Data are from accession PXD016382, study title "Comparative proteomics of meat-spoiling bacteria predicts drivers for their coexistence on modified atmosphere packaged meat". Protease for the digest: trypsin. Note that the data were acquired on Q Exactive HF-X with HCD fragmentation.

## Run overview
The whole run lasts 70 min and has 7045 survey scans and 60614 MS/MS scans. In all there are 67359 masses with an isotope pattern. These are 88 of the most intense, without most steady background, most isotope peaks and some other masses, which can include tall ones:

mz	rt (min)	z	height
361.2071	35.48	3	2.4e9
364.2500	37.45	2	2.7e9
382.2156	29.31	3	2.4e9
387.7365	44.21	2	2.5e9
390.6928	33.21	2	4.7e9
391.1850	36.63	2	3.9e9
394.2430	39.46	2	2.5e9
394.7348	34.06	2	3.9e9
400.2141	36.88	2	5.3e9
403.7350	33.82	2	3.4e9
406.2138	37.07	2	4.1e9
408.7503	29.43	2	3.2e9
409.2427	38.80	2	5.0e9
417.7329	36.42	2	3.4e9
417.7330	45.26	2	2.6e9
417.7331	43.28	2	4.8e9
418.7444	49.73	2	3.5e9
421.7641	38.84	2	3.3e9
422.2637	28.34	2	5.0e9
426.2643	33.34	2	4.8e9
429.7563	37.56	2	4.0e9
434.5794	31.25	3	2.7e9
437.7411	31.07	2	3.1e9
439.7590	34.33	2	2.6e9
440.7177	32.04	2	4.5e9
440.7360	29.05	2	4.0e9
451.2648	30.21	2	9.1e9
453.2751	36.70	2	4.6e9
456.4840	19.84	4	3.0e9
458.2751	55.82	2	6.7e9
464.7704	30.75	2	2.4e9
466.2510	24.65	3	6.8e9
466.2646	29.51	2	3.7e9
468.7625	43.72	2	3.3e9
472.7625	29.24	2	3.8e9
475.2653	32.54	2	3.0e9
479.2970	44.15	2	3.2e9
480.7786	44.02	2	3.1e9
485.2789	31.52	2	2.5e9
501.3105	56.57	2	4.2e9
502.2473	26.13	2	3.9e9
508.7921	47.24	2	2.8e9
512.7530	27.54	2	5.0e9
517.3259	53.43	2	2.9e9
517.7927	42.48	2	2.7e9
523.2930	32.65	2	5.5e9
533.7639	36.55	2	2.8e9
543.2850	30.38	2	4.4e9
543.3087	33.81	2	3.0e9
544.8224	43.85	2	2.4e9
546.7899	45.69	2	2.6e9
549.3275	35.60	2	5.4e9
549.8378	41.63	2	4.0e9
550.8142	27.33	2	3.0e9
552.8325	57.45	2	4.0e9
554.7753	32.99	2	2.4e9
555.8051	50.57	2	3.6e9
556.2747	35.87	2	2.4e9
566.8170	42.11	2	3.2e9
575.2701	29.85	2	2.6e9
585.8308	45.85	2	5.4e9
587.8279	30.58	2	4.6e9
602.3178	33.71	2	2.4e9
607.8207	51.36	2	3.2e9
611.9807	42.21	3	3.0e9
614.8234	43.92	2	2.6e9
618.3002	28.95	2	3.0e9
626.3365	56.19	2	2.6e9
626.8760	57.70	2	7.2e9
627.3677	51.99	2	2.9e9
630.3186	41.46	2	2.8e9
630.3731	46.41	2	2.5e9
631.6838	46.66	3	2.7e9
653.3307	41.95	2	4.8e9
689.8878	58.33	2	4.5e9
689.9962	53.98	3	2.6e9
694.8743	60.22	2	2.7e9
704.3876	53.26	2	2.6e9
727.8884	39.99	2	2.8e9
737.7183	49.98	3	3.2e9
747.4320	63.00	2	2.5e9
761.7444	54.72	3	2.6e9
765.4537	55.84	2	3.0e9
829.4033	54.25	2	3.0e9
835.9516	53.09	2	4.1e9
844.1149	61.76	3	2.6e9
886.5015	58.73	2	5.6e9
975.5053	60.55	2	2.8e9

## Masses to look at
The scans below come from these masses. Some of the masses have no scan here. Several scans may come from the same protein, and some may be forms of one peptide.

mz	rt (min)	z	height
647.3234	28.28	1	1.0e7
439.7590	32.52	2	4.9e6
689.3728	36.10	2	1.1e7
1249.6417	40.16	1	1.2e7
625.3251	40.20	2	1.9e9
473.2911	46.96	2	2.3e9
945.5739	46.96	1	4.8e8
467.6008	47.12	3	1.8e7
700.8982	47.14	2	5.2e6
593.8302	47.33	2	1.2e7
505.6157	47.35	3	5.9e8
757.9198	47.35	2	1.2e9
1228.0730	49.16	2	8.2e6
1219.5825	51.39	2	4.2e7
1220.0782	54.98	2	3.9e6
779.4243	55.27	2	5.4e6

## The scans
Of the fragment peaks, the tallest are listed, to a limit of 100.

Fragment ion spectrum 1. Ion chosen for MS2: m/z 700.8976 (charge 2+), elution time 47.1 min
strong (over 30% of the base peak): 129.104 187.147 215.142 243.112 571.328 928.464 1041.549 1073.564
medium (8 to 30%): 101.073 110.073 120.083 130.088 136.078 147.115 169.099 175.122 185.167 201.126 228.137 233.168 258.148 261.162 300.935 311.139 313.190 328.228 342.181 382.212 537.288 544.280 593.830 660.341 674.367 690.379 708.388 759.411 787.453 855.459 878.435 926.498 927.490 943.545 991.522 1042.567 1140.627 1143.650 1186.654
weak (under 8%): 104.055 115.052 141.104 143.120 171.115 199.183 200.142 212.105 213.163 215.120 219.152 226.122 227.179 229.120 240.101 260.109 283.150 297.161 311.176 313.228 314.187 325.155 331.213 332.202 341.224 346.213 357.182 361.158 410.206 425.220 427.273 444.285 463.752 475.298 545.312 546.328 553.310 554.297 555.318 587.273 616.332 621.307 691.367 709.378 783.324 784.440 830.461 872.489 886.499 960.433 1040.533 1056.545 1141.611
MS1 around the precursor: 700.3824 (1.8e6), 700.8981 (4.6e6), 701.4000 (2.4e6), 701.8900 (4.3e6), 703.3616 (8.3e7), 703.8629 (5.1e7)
Fragment matches: 147.115 [y1] | 346.213 [y3] | 571.328 [y5] | 708.388 [y6] | 855.459 [y7] | 926.498 [y8] | 463.752 [y8++] | 1073.564 [y9] | 537.288 [y9++] | 1186.654 [y10] | 593.830 [y10++] | 215.142 [b2] | 328.228 [b3] | 475.298 [b4] | 830.461 [b7] | 129.104 [y1-H2O] | 130.088 [y1-NH3] | 258.148 [y2-NH3] | 554.297 [y5-NH3] | 691.367 [y6-NH3] | 1056.545 [y9-NH3] | 187.147 [a2] | 199.183 [int. II-CO] | 226.122 [int. PQ] | 227.179 [int. II] | 233.168 [int. IF-CO] | 261.162 [int. IF] | 297.161 [int. PQA] | 332.202 [int. IFA] | 425.220 [int. PQAQ] | 101.073 [Q immonium] | 110.073 [H immonium] | 120.083 [F immonium]
Proposed peptide: TIIFAFHPQAQK
Confidence in the match: almost certain

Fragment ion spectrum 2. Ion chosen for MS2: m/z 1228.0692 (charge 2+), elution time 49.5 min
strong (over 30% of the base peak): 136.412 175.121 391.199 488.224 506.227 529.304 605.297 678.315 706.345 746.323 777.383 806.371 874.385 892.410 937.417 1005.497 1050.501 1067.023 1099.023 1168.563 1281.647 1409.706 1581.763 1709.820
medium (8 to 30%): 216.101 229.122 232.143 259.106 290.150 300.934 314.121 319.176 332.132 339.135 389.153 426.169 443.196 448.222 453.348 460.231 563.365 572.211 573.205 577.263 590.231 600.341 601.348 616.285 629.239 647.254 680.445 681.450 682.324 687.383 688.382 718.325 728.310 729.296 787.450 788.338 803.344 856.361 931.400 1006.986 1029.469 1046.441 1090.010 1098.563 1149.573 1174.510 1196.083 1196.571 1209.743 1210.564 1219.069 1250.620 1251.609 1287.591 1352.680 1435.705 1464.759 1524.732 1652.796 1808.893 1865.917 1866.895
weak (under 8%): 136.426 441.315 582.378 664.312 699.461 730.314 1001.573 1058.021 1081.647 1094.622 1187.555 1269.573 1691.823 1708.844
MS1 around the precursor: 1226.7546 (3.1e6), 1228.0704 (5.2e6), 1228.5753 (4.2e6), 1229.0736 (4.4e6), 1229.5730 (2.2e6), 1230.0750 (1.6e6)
Fragment matches: 175.121 [y1] | 290.150 [y2] | 391.199 [y3] | 506.227 [y4] | 605.297 [y5] | 706.345 [y6] | 777.383 [y7] | 892.410 [y8] | 1005.497 [y9] | 1168.563 [y10] | 1281.647 [y11] | 1352.680 [y12] | 1409.706 [y13] | 1524.732 [y14] | 1581.763 [y15] | 1652.796 [y16] | 1709.820 [y17] | 1808.893 [y18] | 1865.917 [y19] | 1006.986 [y20++] | 1050.501 [y21++] | 1099.023 [y22++] | 259.106 [b3] | 443.196 [b5] | 590.231 [b6] | 647.254 [b7] | 746.323 [b8] | 803.344 [b9] | 874.385 [b10] | 931.400 [b11] | 1046.441 [b12] | 1287.591 [b15] | 1691.823 [y17-H2O] | 1067.023 [y22-CH4SO++] | 1090.010 [y22-H2O++] | 339.135 [b4-NH3] | 426.169 [b5-NH3] | 573.205 [b6-NH3] | 629.239 [b7-H2O] | 682.324 [b8-CH4SO] | 728.310 [b8-H2O] | 729.296 [b8-NH3] | 1269.573 [b15-H2O] | 718.325 [a8] | 1219.069 [precursor-H2O++] | 229.122 [int. LD] | 314.121 [int. PSM(+15.99)-H2O] | 332.132 [int. PSM(+15.99)] | 389.153 [int. PSM(+15.99)G] | 488.224 [int. PSM(+15.99)GV]
Proposed peptide: SGNPSM(+15.99)GVGAGN(+0.98)GAIYLDATVDTDR
Confidence in the match: almost certain

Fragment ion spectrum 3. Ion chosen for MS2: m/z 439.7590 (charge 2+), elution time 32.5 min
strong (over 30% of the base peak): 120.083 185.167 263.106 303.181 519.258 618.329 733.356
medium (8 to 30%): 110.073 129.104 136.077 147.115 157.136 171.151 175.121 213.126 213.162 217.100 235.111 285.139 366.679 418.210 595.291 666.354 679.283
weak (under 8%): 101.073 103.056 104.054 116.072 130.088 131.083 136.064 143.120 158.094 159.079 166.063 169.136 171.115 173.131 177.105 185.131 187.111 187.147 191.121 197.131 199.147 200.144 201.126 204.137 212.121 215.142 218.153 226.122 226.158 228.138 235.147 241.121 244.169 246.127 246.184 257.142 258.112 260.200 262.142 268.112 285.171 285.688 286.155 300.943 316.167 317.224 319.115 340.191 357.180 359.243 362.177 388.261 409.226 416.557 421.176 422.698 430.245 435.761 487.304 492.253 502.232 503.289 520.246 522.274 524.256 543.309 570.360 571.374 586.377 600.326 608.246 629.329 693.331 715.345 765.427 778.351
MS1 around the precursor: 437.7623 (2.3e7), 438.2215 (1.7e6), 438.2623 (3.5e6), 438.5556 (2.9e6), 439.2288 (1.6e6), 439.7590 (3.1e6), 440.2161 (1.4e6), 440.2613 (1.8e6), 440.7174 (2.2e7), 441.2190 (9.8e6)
Fragment matches: 147.115 [y1] | 246.184 [y2] | 317.224 [y3] | 388.261 [y4] | 503.289 [y5] | 666.354 [y6] | 765.427 [y7] | 213.162 [b2] | 129.104 [y1-H2O] | 130.088 [y1-NH3] | 185.167 [a2] | 136.077 [Y immonium]
Proposed peptide: IVYDAAVK
Confidence in the match: highly likely
Probable co-eluting peptide: FDVTDQR, charge 2, m/z 440.72; its peaks: 175.121 [y1] | 263.106 [b2] | 303.181 [y2] | 362.177 [b3] | 418.210 [y3] | 519.258 [y4] | 618.329 [y5] | 733.356 [y6]

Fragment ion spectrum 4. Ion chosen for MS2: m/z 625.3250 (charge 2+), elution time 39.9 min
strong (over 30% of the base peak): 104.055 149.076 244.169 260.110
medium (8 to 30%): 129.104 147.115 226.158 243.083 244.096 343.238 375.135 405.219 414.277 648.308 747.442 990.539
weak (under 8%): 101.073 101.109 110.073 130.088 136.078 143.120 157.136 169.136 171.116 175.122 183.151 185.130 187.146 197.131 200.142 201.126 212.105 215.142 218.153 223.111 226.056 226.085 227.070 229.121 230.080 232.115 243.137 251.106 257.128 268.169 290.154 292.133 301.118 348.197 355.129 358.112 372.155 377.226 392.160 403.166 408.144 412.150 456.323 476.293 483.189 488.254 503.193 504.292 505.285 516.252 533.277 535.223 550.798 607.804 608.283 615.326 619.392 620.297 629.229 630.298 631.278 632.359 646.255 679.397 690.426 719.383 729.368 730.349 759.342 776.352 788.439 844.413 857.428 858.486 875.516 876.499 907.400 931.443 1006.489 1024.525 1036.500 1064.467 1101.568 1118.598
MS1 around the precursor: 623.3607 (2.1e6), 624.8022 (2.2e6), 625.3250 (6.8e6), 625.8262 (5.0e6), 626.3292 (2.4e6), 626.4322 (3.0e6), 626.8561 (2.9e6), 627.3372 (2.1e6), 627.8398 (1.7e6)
Fragment matches: 147.115 [y1] | 244.169 [y2] | 343.238 [y3] | 456.323 [y4] | 619.392 [y5] | 690.426 [y6] | 747.442 [y7] | 875.516 [y8] | 990.539 [y9] | 1118.598 [y10] | 260.110 [b2] | 375.135 [b3] | 503.193 [b4] | 907.400 [b8] | 1006.489 [b9] | 129.104 [y1-H2O] | 130.088 [y1-NH3] | 226.158 [y2-H2O] | 858.486 [y8-NH3] | 1101.568 [y10-NH3] | 550.798 [y10-H2O++] | 243.083 [b2-NH3] | 358.112 [b3-NH3] | 232.115 [a2] | 169.136 [int. VP-CO] | 197.131 [int. VP] | 244.096 [int. QD] | 257.128 [int. QGA] | 292.133 [int. GAY] | 301.118 [int. DQG] | 348.197 [int. AYL] | 372.155 [int. QDQ] | 405.219 [int. GAYL] | 101.073 [Q immonium] | 101.109 [K immonium] | 104.055 [M immonium] | 136.078 [Y immonium]
Proposed peptide: MQDQGAYLVPK
Confidence in the match: almost certain

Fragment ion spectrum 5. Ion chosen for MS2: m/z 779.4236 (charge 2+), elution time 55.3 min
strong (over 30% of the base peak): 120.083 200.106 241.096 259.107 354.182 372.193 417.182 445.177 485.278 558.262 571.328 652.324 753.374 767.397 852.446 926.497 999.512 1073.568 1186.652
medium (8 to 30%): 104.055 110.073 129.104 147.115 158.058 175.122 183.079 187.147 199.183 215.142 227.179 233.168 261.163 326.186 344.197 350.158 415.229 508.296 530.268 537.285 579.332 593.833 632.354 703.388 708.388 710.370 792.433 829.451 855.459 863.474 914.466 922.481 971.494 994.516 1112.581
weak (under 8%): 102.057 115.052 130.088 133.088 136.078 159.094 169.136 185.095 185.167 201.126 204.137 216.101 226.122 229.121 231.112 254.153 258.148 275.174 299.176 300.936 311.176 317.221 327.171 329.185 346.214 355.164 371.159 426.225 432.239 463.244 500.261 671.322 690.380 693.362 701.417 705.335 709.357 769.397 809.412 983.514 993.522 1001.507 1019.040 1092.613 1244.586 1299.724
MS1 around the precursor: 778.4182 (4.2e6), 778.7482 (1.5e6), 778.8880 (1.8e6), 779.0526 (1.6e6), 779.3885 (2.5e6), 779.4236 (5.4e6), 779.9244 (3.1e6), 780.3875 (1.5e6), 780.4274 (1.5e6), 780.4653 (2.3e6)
Relative to scan 1, this peptide measures about 157.05 Da heavier. The peaks in common include scan 1's y5, y6, y7, y8, y9, y9++, y10 and y10++. Moved by the same mass: that scan's b2 to 372.193 (b3 here), b3 to 485.278 (b4 here), b4 to 632.354 (b5 here).
Fragment matches: 147.115 [y1] | 275.174 [y2] | 346.214 [y3] | 571.328 [y5] | 708.388 [y6] | 855.459 [y7] | 926.497 [y8] | 1073.568 [y9] | 537.285 [y9++] | 1186.652 [y10] | 593.833 [y10++] | 158.058 [b1] | 259.107 [b2] | 372.193 [b3] | 485.278 [b4] | 632.354 [b5] | 703.388 [b6] | 129.104 [y1-H2O] | 130.088 [y1-NH3] | 258.148 [y2-NH3] | 329.185 [y3-NH3] | 241.096 [b2-H2O] | 354.182 [b3-H2O] | 355.164 [b3-NH3] | 231.112 [a2] | 344.197 [a3] | 187.147 [int. TI-CO] | 199.183 [int. II-CO] | 200.106 [int. QA] | 215.142 [int. TI] | 226.122 [int. PQ] | 227.179 [int. II] | 233.168 [int. IF-CO] | 261.163 [int. IF] | 110.073 [H immonium] | 120.083 [F immonium]
Proposed peptide: (+43.01)-NTIIFAFHPQAQK
Confidence in the match: highly likely

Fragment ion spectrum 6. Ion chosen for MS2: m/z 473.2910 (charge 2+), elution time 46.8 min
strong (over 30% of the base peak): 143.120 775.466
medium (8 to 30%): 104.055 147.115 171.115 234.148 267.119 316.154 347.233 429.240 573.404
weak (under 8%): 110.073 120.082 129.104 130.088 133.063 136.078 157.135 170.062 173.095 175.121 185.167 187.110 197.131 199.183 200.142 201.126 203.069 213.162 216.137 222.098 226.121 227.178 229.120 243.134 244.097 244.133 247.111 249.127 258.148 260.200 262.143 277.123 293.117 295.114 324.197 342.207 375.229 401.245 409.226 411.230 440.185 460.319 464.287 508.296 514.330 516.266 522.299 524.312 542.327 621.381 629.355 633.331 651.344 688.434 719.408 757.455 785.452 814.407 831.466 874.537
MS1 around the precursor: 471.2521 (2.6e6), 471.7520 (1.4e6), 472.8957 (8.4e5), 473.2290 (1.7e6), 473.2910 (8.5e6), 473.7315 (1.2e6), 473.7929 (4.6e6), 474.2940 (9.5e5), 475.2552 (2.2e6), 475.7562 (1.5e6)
Fragment matches: 147.115 [y1] | 234.148 [y2] | 347.233 [y3] | 460.319 [y4] | 573.404 [y5] | 688.434 [y6] | 775.466 [y7] | 874.537 [y8] | 171.115 [b2] | 258.148 [b3] | 129.104 [y1-H2O] | 130.088 [y1-NH3] | 216.137 [y2-H2O] | 757.455 [y7-H2O] | 143.120 [a2] | 464.287 [precursor-H2O++] | 187.110 [int. VS] | 199.183 [int. LL-CO] | 201.126 [int. LS] | 203.069 [int. SD] | 227.178 [int. LL] | 229.120 [int. DL] | 316.154 [int. SDL] | 342.207 [int. DLL] | 429.240 [int. SDLL]
Proposed peptide: AVSDLLLSK
Confidence in the match: almost certain
Probable co-eluting peptide: MYEFLDK, charge 2, m/z 473.23; its peaks: 262.143 [y2] | 295.114 [b2] | 375.229 [y3] | 522.299 [y4] | 651.344 [y5] | 814.407 [y6]

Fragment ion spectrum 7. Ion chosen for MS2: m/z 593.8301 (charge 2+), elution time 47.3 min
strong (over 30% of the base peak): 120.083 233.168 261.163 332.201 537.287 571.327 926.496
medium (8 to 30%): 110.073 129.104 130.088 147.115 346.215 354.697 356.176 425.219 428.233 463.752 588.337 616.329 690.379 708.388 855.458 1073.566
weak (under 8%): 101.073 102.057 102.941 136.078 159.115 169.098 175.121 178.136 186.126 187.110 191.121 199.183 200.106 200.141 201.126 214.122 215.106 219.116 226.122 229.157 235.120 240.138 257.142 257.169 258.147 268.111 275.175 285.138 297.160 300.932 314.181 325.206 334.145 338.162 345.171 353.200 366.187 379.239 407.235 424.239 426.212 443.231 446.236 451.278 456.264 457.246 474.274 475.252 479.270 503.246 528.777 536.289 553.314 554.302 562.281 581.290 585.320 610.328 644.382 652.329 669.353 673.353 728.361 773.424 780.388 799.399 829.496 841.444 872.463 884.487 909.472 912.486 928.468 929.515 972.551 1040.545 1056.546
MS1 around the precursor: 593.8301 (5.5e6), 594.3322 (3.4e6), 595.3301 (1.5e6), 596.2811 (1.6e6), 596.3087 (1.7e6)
Relative to scan 1, the neutral mass is about 214.13 Da lighter. The peaks in common include that scan's y3, y5, y6, y7, y8, y8++, y9 and y9++. Shifted by that mass: that scan's b4 to 261.163 (b2 here), b7 to 616.329 (b5 here).
Fragment matches: 147.115 [y1] | 275.175 [y2] | 346.215 [y3] | 474.274 [y4] | 571.327 [y5] | 708.388 [y6] | 354.697 [y6++] | 855.458 [y7] | 428.233 [y7++] | 926.496 [y8] | 463.752 [y8++] | 1073.566 [y9] | 537.287 [y9++] | 261.163 [b2] | 332.201 [b3] | 479.270 [b4] | 616.329 [b5] | 841.444 [b7] | 912.486 [b8] | 1040.545 [b9] | 129.104 [y1-H2O] | 130.088 [y1-NH3] | 258.147 [y2-NH3] | 456.264 [y4-H2O] | 457.246 [y4-NH3] | 554.302 [y5-NH3] | 909.472 [y8-NH3] | 1056.546 [y9-NH3] | 528.777 [y9-NH3++] | 233.168 [a2] | 451.278 [a4] | 588.337 [a5] | 884.487 [a8] | 585.320 [precursor-NH3++] | 191.121 [int. FA-CO] | 200.106 [int. QA] | 219.116 [int. FA] | 226.122 [int. PQ] | 235.120 [int. HP] | 257.142 [int. FH-CO] | 285.138 [int. FH] | 297.160 [int. PQA] | 356.176 [int. AFH] | 366.187 [int. FAF] | 425.219 [int. PQAQ] | 503.246 [int. FAFH] | 101.073 [Q immonium] | 110.073 [H immonium] | 120.083 [F immonium]
Proposed peptide: IFAFHPQAQK
Confidence in the match: almost certain

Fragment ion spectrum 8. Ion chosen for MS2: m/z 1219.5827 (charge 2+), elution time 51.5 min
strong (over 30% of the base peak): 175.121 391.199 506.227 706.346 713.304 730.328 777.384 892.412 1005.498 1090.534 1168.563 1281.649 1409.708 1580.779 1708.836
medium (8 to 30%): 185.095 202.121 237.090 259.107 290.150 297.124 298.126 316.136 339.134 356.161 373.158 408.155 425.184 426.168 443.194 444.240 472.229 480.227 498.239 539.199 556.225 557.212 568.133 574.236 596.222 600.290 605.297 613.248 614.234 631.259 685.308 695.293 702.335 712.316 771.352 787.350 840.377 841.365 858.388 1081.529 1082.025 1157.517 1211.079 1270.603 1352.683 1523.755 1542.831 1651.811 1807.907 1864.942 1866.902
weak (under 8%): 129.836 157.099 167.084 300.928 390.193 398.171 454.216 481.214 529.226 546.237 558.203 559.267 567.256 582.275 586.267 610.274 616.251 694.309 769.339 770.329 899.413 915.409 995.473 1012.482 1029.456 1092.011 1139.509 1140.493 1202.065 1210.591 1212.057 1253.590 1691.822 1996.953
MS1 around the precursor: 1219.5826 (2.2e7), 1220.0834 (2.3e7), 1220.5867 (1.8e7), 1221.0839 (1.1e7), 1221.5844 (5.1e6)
Relative to scan 2, the neutral mass is about 16.97 Da lighter. Recurring here: scan 2's y6, y7, y8, y9, y10, y11, y12 and y13. Moved by the same mass, divided by the ion's charge: that scan's b12 to 1029.456, b15 to 1270.603, y22++ to 1090.534.
Fragment matches: 175.121 [y1] | 290.150 [y2] | 391.199 [y3] | 506.227 [y4] | 605.297 [y5] | 706.346 [y6] | 777.384 [y7] | 892.412 [y8] | 1005.498 [y9] | 1168.563 [y10] | 1281.649 [y11] | 1352.683 [y12] | 1409.708 [y13] | 1523.755 [y14] | 1580.779 [y15] | 1651.811 [y16] | 1708.836 [y17] | 1807.907 [y18] | 1864.942 [y19] | 1090.534 [y22++] | 259.107 [b3] | 356.161 [b4] | 443.194 [b5] | 574.236 [b6] | 631.259 [b7] | 730.328 [b8] | 787.350 [b9] | 858.388 [b10] | 915.409 [b11] | 1029.456 [b12] | 1157.517 [b14] | 1270.603 [b15] | 1691.822 [y17-NH3] | 1081.529 [y22-H2O++] | 1082.025 [y22-NH3++] | 339.134 [b4-NH3] | 425.184 [b5-H2O] | 426.168 [b5-NH3] | 556.225 [b6-H2O] | 557.212 [b6-NH3] | 613.248 [b7-H2O] | 614.234 [b7-NH3] | 712.316 [b8-H2O] | 713.304 [b8-NH3] | 769.339 [b9-H2O] | 770.329 [b9-NH3] | 840.377 [b10-H2O] | 841.365 [b10-NH3] | 1139.509 [b14-H2O] | 1140.493 [b14-NH3] | 546.237 [a6] | 702.335 [a8] | 1211.079 [precursor-NH3++] | 157.099 [int. GV] | 167.084 [int. PS-H2O] | 185.095 [int. PS] | 298.126 [int. PSM-H2O] | 316.136 [int. PSM] | 373.158 [int. PSMG] | 472.229 [int. PSMGV]
Proposed peptide: SGNPSMGVGAGNGAIYLDATVDTDR
Confidence in the match: almost certain

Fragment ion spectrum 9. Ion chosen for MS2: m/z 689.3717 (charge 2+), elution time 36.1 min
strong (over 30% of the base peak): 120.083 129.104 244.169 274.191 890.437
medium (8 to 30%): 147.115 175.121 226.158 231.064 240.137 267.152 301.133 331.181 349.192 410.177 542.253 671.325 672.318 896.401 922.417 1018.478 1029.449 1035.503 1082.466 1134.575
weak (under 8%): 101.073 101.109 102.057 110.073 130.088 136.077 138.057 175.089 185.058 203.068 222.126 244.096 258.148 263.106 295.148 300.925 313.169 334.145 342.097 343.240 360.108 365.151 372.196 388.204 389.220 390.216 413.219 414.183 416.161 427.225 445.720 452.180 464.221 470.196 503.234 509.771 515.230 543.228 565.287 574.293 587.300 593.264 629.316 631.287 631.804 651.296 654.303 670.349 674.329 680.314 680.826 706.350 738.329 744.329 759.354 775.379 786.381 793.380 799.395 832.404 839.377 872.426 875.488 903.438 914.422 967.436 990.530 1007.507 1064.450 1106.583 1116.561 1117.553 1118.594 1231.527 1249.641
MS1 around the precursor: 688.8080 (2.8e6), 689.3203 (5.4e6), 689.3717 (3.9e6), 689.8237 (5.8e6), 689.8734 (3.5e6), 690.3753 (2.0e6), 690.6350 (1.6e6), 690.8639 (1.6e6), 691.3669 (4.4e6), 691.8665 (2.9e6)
Relative to scan 4, this peptide measures about 128.09 Da heavier. Recurring here: that scan's y1, y2, y3, y9 and y10. Shifted by that mass: scan 4's b2 to 388.204 (b3 here), b3 to 503.234 (b4 here), b4 to 631.287 (b5 here), b8 to 1035.503 (b9 here), b9 to 1134.575 (b10 here).
Fragment matches: 147.115 [y1] | 244.169 [y2] | 343.240 [y3] | 990.530 [y9] | 1118.594 [y10] | 1249.641 [y11] | 388.204 [b3] | 503.234 [b4] | 631.287 [b5] | 759.354 [b7] | 922.417 [b8] | 1035.503 [b9] | 1134.575 [b10] | 129.104 [y1-H2O] | 130.088 [y1-NH3] | 226.158 [y2-H2O] | 1018.478 [b9-NH3] | 1116.561 [b10-H2O] | 1117.553 [b10-NH3] | 101.109 [a1] | 1007.507 [a9] | 1106.583 [a10] | 101.073 [Q immonium] | 136.077 [Y immonium]
Proposed peptide: KMQDQGAYLVPK
Confidence in the match: almost certain

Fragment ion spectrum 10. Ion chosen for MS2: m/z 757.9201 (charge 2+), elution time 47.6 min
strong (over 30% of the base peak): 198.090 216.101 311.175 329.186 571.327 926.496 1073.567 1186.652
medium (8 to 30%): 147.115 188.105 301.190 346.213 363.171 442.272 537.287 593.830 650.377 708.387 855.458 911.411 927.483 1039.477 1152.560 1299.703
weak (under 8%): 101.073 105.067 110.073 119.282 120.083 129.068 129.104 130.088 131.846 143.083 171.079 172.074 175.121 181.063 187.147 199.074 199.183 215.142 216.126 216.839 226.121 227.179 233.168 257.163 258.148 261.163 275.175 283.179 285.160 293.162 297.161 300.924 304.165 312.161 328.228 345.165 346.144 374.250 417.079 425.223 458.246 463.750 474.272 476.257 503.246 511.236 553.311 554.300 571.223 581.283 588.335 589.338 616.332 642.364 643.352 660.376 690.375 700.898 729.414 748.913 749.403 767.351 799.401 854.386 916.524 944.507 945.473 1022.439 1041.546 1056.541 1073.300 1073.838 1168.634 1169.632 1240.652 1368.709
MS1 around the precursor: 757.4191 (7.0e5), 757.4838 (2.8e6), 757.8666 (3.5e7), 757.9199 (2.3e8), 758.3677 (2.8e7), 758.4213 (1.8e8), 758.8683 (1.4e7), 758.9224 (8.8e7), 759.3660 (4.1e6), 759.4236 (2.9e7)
Against scan 5, this peptide measures about 43.01 Da lighter. Recurring here: scan 5's y5, y6, y7, y8, y9, y9++, y10 and y10++. Moved by the same mass: that scan's b2 to 216.101, b3 to 329.186, b4 to 442.272, b5 to 589.338, b6 to 660.376.
Fragment matches: 147.115 [y1] | 275.175 [y2] | 346.213 [y3] | 474.272 [y4] | 571.327 [y5] | 708.387 [y6] | 855.458 [y7] | 926.496 [y8] | 463.750 [y8++] | 1073.567 [y9] | 537.287 [y9++] | 1186.652 [y10] | 593.830 [y10++] | 650.377 [y11++] | 700.898 [y12++] | 216.101 [b2] | 329.186 [b3] | 442.272 [b4] | 589.338 [b5] | 660.376 [b6] | 944.507 [b8] | 1169.632 [b10] | 1240.652 [b11] | 129.104 [y1-H2O] | 130.088 [y1-NH3] | 257.163 [y2-H2O] | 258.148 [y2-NH3] | 554.300 [y5-NH3] | 1056.541 [y9-NH3] | 198.090 [b2-H2O] | 199.074 [b2-NH3] | 311.175 [b3-H2O] | 312.161 [b3-NH3] | 642.364 [b6-H2O] | 643.352 [b6-NH3] | 927.483 [b8-NH3] | 188.105 [a2] | 301.190 [a3] | 748.913 [precursor-H2O++] | 749.403 [precursor-NH3++] | 187.147 [int. TI-CO] | 199.183 [int. II-CO] | 215.142 [int. TI] | 226.121 [int. PQ] | 227.179 [int. II] | 233.168 [int. IF-CO] | 261.163 [int. IF] | 297.161 [int. PQA] | 328.228 [int. TII] | 374.250 [int. IIF] | 425.223 [int. PQAQ] | 503.246 [int. FAFH] | 101.073 [Q immonium] | 110.073 [H immonium] | 120.083 [F immonium]
Proposed peptide: NTIIFAFHPQAQK
Confidence in the match: almost certain
Probable co-eluting peptide: SQFLQGSWNYER, charge 2, m/z 757.87; its peaks: 175.121 [y1] | 304.165 [y2] | 363.171 [b3] | 476.257 [b4] | 767.351 [y5] | 854.386 [y6] | 911.411 [y7] | 1039.477 [y8] | 1152.560 [y9]

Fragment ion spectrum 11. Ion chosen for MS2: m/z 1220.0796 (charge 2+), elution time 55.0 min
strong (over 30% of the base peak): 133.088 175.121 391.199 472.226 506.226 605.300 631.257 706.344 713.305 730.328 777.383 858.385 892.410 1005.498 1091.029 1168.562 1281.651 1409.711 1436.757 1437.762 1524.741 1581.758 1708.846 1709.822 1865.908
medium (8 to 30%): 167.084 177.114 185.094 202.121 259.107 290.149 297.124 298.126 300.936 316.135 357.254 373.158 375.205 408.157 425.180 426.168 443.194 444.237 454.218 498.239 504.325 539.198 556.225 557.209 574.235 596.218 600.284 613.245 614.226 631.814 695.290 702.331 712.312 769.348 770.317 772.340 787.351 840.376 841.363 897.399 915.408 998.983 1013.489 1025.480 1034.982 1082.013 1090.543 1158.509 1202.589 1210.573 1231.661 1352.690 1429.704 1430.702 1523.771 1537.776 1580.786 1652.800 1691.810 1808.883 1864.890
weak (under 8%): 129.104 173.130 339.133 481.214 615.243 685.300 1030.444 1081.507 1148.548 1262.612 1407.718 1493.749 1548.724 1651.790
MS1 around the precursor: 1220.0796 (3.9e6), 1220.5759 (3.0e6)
Relative to scan 8, the neutral mass is about 0.99 Da heavier. Shared peaks include that scan's y6, y7, y8, y9, y10, y11, y12 and y13. Moved by the same mass: that scan's b12 to 1030.444, b14 to 1158.509, y14 to 1524.741, y15 to 1581.758, y16 to 1652.800.
Fragment matches: 175.121 [y1] | 290.149 [y2] | 391.199 [y3] | 506.226 [y4] | 605.300 [y5] | 706.344 [y6] | 777.383 [y7] | 892.410 [y8] | 1005.498 [y9] | 1168.562 [y10] | 1281.651 [y11] | 1352.690 [y12] | 1409.711 [y13] | 1524.741 [y14] | 1581.758 [y15] | 1652.800 [y16] | 1709.822 [y17] | 1808.883 [y18] | 1865.908 [y19] | 998.983 [y20++] | 1091.029 [y22++] | 259.107 [b3] | 443.194 [b5] | 574.235 [b6] | 631.257 [b7] | 730.328 [b8] | 787.351 [b9] | 858.385 [b10] | 915.408 [b11] | 1030.444 [b12] | 1158.509 [b14] | 1691.810 [y17-H2O] | 1082.013 [y22-H2O++] | 339.133 [b4-NH3] | 425.180 [b5-H2O] | 426.168 [b5-NH3] | 556.225 [b6-H2O] | 557.209 [b6-NH3] | 613.245 [b7-H2O] | 614.226 [b7-NH3] | 712.312 [b8-H2O] | 713.305 [b8-NH3] | 769.348 [b9-H2O] | 770.317 [b9-NH3] | 840.376 [b10-H2O] | 841.363 [b10-NH3] | 897.399 [b11-H2O] | 702.331 [a8] | 167.084 [int. PS-H2O] | 185.094 [int. PS] | 298.126 [int. PSM-H2O] | 316.135 [int. PSM] | 373.158 [int. PSMG] | 472.226 [int. PSMGV]
Proposed peptide: SGNPSMGVGAGN(+0.98)GAIYLDATVDTDR
Confidence in the match: almost certain

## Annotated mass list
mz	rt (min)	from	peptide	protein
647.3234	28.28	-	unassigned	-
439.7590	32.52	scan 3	IVYDAAVK	adhE
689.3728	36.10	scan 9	KMQDQGAYLVPK	adhE
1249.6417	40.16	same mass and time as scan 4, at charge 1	MQDQGAYLVPK	adhE
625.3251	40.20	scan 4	MQDQGAYLVPK	adhE
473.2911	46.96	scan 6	AVSDLLLSK	adhE
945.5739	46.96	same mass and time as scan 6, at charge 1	AVSDLLLSK	adhE
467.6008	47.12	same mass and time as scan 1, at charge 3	TIIFAFHPQAQK	adhE
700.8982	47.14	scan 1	TIIFAFHPQAQK	adhE
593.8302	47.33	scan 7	IFAFHPQAQK	adhE
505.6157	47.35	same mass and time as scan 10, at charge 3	NTIIFAFHPQAQK	adhE
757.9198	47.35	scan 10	NTIIFAFHPQAQK	adhE
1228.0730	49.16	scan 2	SGNPSM(+15.99)GVGAGN(+0.98)GAIYLDATVDTDR	adhE
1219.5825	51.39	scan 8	SGNPSMGVGAGNGAIYLDATVDTDR	adhE
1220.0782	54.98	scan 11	SGNPSMGVGAGN(+0.98)GAIYLDATVDTDR	adhE
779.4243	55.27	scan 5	(+43.01)-NTIIFAFHPQAQK	adhE

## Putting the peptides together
- Scans 1, 2, 3, 4, 5, 6, 7, 8, 9, 10 and 11: 8 peptides of Aldehyde-alcohol dehydrogenase (adhE, A0A9Q3SXY5). These scans cover residues 153-165, 173-180, 226-259 and 286-297 of its 900 residues.